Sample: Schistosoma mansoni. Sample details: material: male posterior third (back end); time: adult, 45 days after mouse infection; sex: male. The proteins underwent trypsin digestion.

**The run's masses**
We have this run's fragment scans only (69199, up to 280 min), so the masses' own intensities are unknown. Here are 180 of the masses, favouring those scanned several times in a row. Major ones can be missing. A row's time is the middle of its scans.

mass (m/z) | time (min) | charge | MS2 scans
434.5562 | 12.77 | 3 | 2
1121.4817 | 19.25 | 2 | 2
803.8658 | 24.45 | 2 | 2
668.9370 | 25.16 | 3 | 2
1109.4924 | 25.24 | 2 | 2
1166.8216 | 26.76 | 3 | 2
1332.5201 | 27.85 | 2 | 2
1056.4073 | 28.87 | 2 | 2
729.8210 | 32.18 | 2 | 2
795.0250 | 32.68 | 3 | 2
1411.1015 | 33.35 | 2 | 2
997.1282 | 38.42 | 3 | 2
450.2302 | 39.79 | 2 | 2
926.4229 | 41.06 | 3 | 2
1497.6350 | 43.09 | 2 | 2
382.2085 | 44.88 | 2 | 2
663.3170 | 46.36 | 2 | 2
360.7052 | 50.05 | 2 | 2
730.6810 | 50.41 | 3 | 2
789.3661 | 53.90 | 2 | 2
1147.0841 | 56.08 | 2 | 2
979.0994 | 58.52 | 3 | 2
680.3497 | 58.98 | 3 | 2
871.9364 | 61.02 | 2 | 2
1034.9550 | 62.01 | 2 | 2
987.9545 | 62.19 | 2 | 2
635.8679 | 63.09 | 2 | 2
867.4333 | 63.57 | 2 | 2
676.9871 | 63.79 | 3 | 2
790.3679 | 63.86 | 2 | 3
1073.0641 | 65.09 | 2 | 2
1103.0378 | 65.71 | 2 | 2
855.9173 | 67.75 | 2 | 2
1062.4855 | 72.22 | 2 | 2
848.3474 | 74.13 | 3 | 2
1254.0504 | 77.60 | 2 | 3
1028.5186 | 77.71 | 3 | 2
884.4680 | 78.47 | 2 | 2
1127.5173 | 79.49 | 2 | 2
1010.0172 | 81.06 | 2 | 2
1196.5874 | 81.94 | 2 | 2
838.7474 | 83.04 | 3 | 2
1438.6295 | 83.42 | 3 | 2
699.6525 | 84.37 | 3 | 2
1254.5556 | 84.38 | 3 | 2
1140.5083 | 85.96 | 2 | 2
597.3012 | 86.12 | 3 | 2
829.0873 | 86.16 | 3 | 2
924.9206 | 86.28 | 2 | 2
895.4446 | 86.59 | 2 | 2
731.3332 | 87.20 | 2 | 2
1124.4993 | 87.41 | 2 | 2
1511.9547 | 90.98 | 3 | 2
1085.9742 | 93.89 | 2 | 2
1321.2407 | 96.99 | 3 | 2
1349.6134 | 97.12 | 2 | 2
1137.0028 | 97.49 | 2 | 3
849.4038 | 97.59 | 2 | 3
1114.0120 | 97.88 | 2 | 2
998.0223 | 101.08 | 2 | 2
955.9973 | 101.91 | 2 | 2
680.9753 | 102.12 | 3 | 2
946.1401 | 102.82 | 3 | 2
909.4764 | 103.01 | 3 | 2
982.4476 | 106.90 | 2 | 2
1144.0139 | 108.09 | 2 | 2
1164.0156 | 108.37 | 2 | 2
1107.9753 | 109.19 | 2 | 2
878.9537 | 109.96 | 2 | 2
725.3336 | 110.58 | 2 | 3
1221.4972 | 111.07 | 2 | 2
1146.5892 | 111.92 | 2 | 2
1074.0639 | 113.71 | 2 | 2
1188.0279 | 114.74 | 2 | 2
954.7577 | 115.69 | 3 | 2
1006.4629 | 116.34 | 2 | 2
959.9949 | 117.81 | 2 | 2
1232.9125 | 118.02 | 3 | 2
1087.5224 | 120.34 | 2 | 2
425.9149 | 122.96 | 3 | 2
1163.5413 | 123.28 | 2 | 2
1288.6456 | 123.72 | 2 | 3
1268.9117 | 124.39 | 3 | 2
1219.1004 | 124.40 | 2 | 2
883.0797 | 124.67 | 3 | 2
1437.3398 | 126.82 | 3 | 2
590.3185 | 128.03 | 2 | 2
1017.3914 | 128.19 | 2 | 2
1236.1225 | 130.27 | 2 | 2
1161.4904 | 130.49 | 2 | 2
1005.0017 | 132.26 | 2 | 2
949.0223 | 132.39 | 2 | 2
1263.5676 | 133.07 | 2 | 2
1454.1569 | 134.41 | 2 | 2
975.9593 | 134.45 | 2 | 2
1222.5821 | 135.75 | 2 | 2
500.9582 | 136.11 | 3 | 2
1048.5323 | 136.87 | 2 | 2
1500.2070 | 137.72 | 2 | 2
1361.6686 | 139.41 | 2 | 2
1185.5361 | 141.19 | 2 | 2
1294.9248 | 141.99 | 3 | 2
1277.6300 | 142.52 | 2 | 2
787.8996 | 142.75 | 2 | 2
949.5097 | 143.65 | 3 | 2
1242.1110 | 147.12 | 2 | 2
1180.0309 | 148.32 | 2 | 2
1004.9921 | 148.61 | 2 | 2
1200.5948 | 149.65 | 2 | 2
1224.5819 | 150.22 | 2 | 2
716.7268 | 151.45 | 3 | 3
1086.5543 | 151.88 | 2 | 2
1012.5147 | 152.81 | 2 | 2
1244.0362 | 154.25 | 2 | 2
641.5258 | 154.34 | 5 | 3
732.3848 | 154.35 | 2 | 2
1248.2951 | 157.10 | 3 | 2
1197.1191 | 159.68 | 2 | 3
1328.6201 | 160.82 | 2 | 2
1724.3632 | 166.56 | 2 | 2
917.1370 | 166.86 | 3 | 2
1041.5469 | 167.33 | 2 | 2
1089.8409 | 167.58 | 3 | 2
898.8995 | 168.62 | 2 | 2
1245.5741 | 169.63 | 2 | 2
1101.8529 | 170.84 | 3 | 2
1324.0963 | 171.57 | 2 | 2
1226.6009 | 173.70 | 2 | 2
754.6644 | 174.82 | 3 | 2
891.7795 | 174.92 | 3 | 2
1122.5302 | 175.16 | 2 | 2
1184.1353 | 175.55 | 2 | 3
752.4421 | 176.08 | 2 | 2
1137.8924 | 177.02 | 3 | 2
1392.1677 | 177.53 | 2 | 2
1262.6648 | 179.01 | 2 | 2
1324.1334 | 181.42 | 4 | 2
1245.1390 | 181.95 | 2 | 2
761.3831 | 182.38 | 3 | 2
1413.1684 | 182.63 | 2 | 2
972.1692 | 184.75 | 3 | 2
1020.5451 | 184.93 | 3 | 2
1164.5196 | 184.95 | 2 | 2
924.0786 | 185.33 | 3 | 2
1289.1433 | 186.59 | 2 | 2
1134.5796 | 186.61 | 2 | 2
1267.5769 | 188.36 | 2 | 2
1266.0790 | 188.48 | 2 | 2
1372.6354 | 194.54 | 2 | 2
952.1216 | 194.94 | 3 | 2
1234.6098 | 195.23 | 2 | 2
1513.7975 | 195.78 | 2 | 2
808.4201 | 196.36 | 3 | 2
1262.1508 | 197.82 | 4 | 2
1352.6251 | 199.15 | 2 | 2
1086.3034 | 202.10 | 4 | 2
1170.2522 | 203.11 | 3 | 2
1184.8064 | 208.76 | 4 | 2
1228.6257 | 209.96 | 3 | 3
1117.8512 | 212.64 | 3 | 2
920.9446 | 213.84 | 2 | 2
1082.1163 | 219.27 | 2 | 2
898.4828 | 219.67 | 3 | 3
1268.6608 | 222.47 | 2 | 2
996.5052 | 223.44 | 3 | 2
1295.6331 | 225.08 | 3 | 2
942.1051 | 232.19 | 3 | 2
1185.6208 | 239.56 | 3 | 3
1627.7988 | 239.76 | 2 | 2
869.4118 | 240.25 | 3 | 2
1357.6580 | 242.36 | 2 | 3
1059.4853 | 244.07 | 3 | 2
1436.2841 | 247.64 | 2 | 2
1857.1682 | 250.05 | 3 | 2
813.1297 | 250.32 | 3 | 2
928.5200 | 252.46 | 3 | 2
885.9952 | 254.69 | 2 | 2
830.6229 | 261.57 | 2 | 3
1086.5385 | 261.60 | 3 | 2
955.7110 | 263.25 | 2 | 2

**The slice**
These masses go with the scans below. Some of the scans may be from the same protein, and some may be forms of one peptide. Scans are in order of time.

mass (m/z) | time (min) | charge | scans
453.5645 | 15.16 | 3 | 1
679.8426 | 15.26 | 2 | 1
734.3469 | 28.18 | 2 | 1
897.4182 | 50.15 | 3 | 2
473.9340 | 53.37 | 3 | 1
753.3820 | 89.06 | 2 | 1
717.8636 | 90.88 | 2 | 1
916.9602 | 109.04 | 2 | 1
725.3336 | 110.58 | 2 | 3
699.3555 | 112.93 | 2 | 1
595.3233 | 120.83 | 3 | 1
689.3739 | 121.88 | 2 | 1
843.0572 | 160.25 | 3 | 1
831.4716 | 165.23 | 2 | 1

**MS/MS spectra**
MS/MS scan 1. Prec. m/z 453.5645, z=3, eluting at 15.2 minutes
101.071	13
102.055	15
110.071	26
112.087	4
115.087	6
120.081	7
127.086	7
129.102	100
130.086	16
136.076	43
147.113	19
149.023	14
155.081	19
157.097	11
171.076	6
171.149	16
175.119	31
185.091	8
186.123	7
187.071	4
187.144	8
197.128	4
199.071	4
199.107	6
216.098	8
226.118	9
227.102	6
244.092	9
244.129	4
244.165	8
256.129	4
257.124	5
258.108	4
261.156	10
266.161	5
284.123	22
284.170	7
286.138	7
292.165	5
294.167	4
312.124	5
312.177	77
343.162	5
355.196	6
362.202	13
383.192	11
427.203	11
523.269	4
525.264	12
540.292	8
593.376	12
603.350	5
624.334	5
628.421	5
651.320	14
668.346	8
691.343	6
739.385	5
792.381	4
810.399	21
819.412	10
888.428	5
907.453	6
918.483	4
Putative peptide: YKQEAAQIDHR
How sure: very strong, 98%
Fragment matches:
m/z 101.071: Q immonium
m/z 102.055: E immonium
m/z 110.071: H immonium
m/z 112.087: R-NH3 immonium
m/z 136.076: Y immonium
m/z 175.119: y1
m/z 292.165: b2
m/z 294.167: y2-H2O
m/z 312.177: y2
m/z 427.203: y3
m/z 525.264: y9-H2O²⁺
m/z 540.292: y4
m/z 651.320: y5-NH3
m/z 668.346: y5
m/z 691.343: b6
m/z 739.385: y6

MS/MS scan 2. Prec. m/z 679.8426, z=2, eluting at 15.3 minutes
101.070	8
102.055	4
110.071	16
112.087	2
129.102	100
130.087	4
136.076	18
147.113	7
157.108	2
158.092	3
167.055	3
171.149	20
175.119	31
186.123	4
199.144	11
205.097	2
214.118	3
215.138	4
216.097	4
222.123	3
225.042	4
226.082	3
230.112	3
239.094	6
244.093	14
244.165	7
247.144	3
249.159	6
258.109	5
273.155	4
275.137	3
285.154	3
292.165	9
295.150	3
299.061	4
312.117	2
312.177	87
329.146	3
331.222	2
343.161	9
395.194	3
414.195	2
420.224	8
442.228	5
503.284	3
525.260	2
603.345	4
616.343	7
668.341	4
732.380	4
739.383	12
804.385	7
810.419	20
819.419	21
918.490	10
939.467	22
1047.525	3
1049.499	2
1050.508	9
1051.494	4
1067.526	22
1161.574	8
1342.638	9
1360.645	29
The same neutral mass as scan 1, in a different charge state and at about the same time. Recurring here: that scan's b2, y1, y2, y5 and y6.
Putative peptide: YKQEAAQIDHR
How sure: very strong, 99%
Fragment matches:
m/z 101.070: Q immonium
m/z 102.055: E immonium
m/z 110.071: H immonium
m/z 112.087: R-NH3 immonium
m/z 136.076: Y immonium
m/z 157.108: y1-H2O
m/z 158.092: y1-NH3
m/z 175.119: y1
m/z 230.112: internal-QE-CO
m/z 258.109: internal-QE
m/z 275.137: b2-NH3
m/z 292.165: b2
m/z 295.150: y2-NH3
m/z 312.177: y2
m/z 329.146: internal-QEA
m/z 420.224: b3
m/z 525.260: y9-H2O²⁺
m/z 668.341: y5
m/z 739.383: y6
m/z 810.419: y7
m/z 939.467: y8
m/z 1067.526: y9
Likely also present: VVNEVSESSGKPK/2 at m/z 680.36, with y1 147.113, b2 199.144, y2 244.165, b4 442.228, y6 603.345, y8 819.419, y9 918.490, y10 1047.525, y11 1161.574

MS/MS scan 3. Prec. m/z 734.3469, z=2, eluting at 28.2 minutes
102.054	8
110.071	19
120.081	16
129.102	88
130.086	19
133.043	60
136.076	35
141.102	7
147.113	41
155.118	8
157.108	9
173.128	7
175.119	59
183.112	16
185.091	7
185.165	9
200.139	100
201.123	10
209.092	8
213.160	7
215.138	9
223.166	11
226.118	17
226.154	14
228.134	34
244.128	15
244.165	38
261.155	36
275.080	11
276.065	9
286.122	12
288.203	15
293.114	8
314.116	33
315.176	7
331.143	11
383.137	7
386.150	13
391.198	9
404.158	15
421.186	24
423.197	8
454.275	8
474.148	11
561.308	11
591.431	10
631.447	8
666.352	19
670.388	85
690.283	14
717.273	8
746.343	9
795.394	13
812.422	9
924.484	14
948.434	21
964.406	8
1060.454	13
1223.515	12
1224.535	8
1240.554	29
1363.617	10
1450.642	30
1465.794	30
Putative peptide: NIYENASDETRR
How sure: strong, 90%
Fragment matches:
m/z 102.054: E immonium
m/z 136.076: Y immonium
m/z 157.108: y1-H2O
m/z 175.119: y1
m/z 200.139: a2
m/z 228.134: b2
m/z 391.198: b3
m/z 561.308: y4
m/z 746.343: y6-NH3
m/z 1060.454: y9-NH3
m/z 1223.515: y10-NH3
m/z 1240.554: y10

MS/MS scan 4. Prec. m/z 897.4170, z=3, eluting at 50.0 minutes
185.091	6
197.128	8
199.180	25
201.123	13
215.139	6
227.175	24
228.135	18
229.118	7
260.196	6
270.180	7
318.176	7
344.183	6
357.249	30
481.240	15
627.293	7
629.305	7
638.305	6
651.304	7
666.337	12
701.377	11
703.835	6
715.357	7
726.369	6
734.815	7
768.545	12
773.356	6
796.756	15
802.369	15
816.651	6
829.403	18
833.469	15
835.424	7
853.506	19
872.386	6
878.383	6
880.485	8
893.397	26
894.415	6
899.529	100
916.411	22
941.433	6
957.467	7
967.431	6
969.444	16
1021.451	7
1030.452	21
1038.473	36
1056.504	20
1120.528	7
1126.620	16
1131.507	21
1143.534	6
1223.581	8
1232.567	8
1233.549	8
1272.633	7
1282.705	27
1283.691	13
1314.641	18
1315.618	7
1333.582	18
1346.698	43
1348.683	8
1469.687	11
Putative peptide: STPPPSSSLSSESLTTTNNSNSTHEK
How sure: weak, 60%
Could also be: something unlisted (weak, 40%)
Fragment matches:
m/z 802.369: y7
m/z 916.411: y8
m/z 1030.452: y9
m/z 1131.507: y10
m/z 1232.567: y11
m/z 1333.582: y12

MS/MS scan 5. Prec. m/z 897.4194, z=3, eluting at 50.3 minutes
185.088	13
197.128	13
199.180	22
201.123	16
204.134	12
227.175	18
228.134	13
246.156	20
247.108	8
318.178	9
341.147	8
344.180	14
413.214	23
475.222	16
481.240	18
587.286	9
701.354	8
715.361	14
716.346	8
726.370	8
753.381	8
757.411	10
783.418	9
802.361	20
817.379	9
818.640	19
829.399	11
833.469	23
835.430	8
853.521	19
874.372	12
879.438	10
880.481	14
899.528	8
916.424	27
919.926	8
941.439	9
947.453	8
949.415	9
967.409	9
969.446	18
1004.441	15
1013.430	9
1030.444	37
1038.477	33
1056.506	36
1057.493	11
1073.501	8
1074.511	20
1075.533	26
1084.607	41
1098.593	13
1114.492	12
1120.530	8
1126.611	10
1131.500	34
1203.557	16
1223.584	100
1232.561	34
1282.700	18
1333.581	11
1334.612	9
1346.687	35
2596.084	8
Putative peptide: STPPPSSSLSSESLTTTNNSNSTHEK
How sure: strong, 90%
Fragment matches:
m/z 413.214: y3
m/z 802.361: y7
m/z 916.424: y8
m/z 1013.430: y9-NH3
m/z 1030.444: y9
m/z 1114.492: y10-NH3
m/z 1131.500: y10
m/z 1232.561: y11
m/z 1333.581: y12

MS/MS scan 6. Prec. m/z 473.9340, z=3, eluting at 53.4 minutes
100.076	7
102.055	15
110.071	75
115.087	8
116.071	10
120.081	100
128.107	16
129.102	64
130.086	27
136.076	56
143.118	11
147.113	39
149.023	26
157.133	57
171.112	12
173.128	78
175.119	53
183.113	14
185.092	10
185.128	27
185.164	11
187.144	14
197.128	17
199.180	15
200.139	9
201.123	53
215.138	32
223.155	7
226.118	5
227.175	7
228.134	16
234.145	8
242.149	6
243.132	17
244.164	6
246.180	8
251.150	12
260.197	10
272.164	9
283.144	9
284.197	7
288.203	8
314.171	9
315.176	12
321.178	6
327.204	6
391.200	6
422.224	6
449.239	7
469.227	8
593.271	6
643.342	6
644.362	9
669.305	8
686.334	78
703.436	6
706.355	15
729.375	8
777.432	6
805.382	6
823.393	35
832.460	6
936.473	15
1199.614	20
Putative peptide: VTVAILHPNYHR
How sure: strong, 90%
Fragment matches:
m/z 110.071: H immonium
m/z 136.076: Y immonium
m/z 173.128: a2
m/z 175.119: y1
m/z 183.113: b2-H2O
m/z 201.123: b2
m/z 284.197: internal-VAI
m/z 669.305: y5-NH3
m/z 686.334: y5
m/z 823.393: y6
m/z 936.473: y7

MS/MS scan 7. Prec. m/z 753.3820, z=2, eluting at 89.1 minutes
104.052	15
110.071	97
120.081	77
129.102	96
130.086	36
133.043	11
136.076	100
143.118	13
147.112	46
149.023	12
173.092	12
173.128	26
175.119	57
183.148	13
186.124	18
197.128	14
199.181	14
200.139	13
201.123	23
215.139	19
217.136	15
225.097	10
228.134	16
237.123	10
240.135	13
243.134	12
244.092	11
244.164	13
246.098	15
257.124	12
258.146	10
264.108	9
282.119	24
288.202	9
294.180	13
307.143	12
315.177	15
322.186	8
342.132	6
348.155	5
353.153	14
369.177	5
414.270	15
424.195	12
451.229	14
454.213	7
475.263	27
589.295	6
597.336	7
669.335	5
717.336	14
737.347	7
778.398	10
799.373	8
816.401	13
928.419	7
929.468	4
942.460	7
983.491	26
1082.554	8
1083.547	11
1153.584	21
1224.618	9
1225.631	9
Putative peptide: GSHAAVFVFDVSNR
How sure: very strong, 99%
Fragment matches:
m/z 110.071: H immonium
m/z 120.081: F immonium
m/z 175.119: y1
m/z 264.108: b3-H2O
m/z 282.119: b3
m/z 353.153: b4
m/z 424.195: b5
m/z 475.263: y4
m/z 737.347: y6
m/z 983.491: y8
m/z 1082.554: y9
m/z 1153.584: y10
m/z 1224.618: y11
m/z 1225.631: y11 M+1

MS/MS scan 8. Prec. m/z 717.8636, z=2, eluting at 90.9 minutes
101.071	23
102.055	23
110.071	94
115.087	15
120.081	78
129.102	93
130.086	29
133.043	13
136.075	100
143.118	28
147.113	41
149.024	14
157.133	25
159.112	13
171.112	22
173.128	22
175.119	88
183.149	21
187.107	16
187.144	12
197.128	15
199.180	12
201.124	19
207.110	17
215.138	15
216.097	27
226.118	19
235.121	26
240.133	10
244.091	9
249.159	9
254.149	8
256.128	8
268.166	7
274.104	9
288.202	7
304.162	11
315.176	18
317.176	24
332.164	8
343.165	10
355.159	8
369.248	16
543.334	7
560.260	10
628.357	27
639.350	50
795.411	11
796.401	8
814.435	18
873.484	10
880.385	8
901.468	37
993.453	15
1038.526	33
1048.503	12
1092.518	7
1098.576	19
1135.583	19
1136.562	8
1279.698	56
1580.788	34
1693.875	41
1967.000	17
Putative peptide: AVEPHSWPWAVR
How sure: very strong, 99%
Fragment matches:
m/z 102.055: E immonium
m/z 110.071: H immonium
m/z 143.118: a2
m/z 171.112: b2
m/z 175.119: y1
m/z 628.357: y5
m/z 814.435: y6
m/z 901.468: y7
m/z 1038.526: y8
m/z 1135.583: y9

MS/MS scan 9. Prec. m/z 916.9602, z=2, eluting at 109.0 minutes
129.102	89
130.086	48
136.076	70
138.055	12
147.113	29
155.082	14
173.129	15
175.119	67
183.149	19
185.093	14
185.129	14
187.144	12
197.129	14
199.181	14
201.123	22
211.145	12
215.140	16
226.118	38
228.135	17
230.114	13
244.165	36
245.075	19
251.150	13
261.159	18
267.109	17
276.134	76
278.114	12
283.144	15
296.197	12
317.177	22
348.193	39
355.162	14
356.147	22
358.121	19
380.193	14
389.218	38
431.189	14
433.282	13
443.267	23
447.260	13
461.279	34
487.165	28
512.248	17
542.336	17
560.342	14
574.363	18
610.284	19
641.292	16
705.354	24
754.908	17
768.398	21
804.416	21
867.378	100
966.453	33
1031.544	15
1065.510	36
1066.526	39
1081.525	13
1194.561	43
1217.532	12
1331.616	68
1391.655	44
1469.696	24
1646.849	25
Putative peptide: FQLLHEVVPEESSYR
How sure: very strong, 99%
Fragment matches:
m/z 136.076: Y immonium
m/z 175.119: y1
m/z 276.134: b2
m/z 296.197: internal-VVP
m/z 356.147: internal-PEE
m/z 380.193: internal-LHE
m/z 389.218: b3
m/z 512.248: y4
m/z 641.292: y5
m/z 768.398: b6
m/z 867.378: y7
m/z 966.453: y8
m/z 1065.510: y9
m/z 1194.561: y10
m/z 1331.616: y11

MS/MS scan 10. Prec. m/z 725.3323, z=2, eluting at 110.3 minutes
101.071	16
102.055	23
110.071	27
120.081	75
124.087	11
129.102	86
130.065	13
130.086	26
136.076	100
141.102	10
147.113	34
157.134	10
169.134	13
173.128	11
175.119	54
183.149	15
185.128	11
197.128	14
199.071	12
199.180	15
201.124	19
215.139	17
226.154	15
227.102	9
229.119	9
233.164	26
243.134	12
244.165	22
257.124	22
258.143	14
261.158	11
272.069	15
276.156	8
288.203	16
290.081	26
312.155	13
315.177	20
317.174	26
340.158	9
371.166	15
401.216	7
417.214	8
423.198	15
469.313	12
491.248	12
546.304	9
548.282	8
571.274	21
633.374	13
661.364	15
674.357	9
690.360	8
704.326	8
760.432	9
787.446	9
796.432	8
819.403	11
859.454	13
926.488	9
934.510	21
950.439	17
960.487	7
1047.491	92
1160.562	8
Putative peptide: EC[+57.0215]LPMEC[+57.0215]IEIR
How sure: very strong, 99%
Fragment matches:
m/z 102.055: a1
m/z 175.119: y1
m/z 272.069: b2-H2O
m/z 288.203: y2
m/z 290.081: b2
m/z 690.360: y5
m/z 819.403: y6
m/z 950.439: y7
m/z 1047.491: y8

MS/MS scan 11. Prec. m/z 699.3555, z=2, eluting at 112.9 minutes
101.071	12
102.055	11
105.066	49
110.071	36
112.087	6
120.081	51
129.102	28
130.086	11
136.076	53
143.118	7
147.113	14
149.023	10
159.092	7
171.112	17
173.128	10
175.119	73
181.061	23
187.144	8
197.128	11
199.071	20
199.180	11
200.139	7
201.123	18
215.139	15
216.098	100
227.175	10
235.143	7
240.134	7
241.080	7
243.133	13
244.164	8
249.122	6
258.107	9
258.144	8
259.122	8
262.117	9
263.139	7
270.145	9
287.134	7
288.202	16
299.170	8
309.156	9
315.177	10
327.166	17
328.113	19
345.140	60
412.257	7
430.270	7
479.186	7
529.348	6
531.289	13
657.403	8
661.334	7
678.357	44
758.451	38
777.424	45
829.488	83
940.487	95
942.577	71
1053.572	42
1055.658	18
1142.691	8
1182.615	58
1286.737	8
Putative peptide: SQEIYVFNIER
How sure: very strong, 99%
Fragment matches:
m/z 101.071: Q immonium
m/z 102.055: E immonium
m/z 112.087: R-NH3 immonium
m/z 120.081: F immonium
m/z 136.076: Y immonium
m/z 175.119: y1
m/z 199.071: b2-NH3
m/z 215.139: internal-EI-CO
m/z 216.098: b2
m/z 235.143: internal-YV-CO
m/z 243.133: internal-EI
m/z 258.107: internal-QE
m/z 262.117: internal-FN
m/z 263.139: internal-YV
m/z 287.134: y2-NH3
m/z 328.113: b3-NH3
m/z 345.140: b3
m/z 531.289: y4
m/z 661.334: y5-NH3
m/z 678.357: y5
m/z 777.424: y6
m/z 940.487: y7
m/z 1053.572: y8
m/z 1182.615: y9

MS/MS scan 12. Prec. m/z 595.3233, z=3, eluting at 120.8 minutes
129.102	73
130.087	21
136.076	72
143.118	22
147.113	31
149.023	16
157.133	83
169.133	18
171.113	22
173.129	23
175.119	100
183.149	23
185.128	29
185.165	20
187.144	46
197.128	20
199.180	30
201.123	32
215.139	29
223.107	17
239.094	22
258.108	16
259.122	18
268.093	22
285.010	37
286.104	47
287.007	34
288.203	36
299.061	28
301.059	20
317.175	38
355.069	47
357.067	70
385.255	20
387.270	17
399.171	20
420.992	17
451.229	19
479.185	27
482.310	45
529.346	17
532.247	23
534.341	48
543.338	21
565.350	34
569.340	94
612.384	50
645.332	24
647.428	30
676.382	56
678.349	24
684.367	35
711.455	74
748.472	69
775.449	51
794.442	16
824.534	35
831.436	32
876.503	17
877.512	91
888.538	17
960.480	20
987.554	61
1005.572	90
Putative peptide: SLKPIDGIEFDSPPLR
How sure: very strong, 99%
Fragment matches:
m/z 173.129: a2
m/z 175.119: y1
m/z 201.123: b2
m/z 288.203: y2
m/z 385.255: y3
m/z 482.310: y4
m/z 569.340: y5
m/z 684.367: y6
m/z 831.436: y7
m/z 960.480: y8

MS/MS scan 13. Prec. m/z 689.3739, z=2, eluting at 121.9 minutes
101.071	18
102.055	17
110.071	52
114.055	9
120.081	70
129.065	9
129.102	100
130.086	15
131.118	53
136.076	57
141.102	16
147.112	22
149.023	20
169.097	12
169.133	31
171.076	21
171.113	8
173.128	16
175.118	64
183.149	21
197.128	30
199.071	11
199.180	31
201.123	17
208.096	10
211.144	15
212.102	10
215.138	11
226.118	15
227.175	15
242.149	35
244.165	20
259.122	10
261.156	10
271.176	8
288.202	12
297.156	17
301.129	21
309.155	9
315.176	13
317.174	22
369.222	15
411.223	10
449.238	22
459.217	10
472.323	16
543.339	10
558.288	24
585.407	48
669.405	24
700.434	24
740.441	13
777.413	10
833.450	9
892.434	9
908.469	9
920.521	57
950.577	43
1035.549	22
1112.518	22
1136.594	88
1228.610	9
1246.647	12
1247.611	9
Putative peptide: LQTDGYDIALLR
How sure: very strong, 99%
Fragment matches:
m/z 101.071: Q immonium
m/z 136.076: Y immonium
m/z 175.118: y1
m/z 242.149: b2
m/z 271.176: y2-NH3
m/z 288.202: y2
m/z 472.323: y4
m/z 585.407: y5
m/z 700.434: y6
m/z 920.521: y8
m/z 1035.549: y9
m/z 1136.594: y10
m/z 1246.647: y11-H2O

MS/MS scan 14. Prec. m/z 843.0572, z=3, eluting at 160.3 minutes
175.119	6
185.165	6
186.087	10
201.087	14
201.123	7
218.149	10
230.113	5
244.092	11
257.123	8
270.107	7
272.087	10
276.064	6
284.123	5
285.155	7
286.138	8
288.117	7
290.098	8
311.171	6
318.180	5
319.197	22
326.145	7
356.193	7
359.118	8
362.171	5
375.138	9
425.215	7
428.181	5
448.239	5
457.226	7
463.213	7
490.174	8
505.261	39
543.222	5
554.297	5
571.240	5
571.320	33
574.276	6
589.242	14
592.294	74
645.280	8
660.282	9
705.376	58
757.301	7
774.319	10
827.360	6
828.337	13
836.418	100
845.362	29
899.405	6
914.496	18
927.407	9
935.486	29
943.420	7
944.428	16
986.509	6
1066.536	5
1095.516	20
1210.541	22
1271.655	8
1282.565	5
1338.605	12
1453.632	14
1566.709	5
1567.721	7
Putative peptide: AESSDVANAVLDGADC[+57.0215]VM[+15.9949]LSGETAK picked at isotope +1
How sure: strong, 90%
Fragment matches:
m/z 186.087: internal-AN
m/z 201.087: b2
m/z 201.123: y2-NH3
m/z 218.149: y2
m/z 244.092: internal-DGA
m/z 257.123: internal-ANA
m/z 270.107: b3-H2O
m/z 272.087: internal-SSD-H2O
m/z 276.064: internal-DC[+57.0215]
m/z 285.155: internal-VAN
m/z 286.138: internal-DVA
m/z 288.117: b3
m/z 290.098: internal-SSD
m/z 319.197: y3
m/z 356.193: internal-VANA
m/z 359.118: internal-DGAD
m/z 448.239: y4
m/z 490.174: b5
m/z 505.261: y5
m/z 571.240: b6-H2O
m/z 574.276: y6-H2O
m/z 589.242: b6
m/z 592.294: y6
m/z 660.282: b7
m/z 705.376: y7
m/z 757.301: b8-NH3
m/z 774.319: b8
m/z 828.337: b9-NH3
m/z 845.362: b9
m/z 927.407: b10-NH3
m/z 944.428: b10

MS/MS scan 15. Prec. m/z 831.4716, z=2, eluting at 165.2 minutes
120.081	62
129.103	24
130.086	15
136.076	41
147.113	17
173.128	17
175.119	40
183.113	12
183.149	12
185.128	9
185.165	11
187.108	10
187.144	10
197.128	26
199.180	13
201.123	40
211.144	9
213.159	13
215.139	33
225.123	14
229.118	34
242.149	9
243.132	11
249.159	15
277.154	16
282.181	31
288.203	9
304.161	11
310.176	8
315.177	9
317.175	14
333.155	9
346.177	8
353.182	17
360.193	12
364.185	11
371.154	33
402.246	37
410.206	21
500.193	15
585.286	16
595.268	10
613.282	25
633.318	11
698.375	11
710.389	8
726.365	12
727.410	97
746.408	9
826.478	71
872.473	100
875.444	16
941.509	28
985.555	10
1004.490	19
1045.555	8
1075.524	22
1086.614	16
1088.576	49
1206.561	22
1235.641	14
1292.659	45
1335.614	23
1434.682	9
Putative peptide: VSLYLTIPTGDELLK
How sure: strong, 90%
Fragment matches:
m/z 129.103: y1-H2O
m/z 130.086: y1-NH3
m/z 136.076: Y immonium
m/z 147.113: y1
m/z 187.108: b2
m/z 282.181: b3-H2O
m/z 872.473: y8
m/z 985.555: y9
m/z 1086.614: y10
Likely also present: EIQGFFDVPIDNLR/2 at m/z 831.93, with y1 175.119, b2 243.132, y2 288.203, y3 402.246, y6 727.410, y7 826.478, y8 941.509, y9 1088.576, y10 1235.641, y11 1292.659

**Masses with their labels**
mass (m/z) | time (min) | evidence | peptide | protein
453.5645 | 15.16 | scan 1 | YKQEAAQIDHR | SP2
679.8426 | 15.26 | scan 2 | YKQEAAQIDHR | SP2
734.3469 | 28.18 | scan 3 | NIYENASDETRR | Putative chaperone binding protein (A0A3Q0KC80)
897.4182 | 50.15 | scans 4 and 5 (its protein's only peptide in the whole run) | STPPPSSSLSSESLTTTNNSNSTHEK | Uncharacterized protein (G4LWS5) (rests on one peptide)
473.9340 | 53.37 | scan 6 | VTVAILHPNYHR | SP2
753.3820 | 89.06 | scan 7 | GSHAAVFVFDVSNR | Putative rab-18 (G4V7H8)
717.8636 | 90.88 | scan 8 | AVEPHSWPWAVR | SP2
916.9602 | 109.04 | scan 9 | FQLLHEVVPEESSYR | Putative chaperone binding protein (A0A3Q0KC80)
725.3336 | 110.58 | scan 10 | EC[+57.0215]LPMEC[+57.0215]IEIR | SP2
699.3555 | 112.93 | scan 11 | SQEIYVFNIER | SP2
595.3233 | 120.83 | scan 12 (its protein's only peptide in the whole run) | SLKPIDGIEFDSPPLR | ADP-ribosylhydrolase ARH3 (G4VBG8) (rests on one peptide)
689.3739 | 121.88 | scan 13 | LQTDGYDIALLR | SP2
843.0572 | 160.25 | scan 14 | AESSDVANAVLDGADC[+57.0215]VM[+15.9949]LSGETAK picked at isotope +1 | Pyruvate kinase (A0A3Q0KH21)
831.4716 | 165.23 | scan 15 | VSLYLTIPTGDELLK | Putative chaperone binding protein (A0A3Q0KC80)

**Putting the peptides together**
- Scans 1, 2, 6, 8, 10, 11 and 13: 6 peptides of Serine protease 2 (SP2, V5UMR3). These scans cover residues 104-114, 123-133, 206-217, 281-303 and 305-316 of its 501 residues.
- Scans 3, 9 and 15: 3 peptides of Putative chaperone binding protein (A0A3Q0KC80). These scans cover residues 40-54, 56-70 and 148-159 of its 200 residues.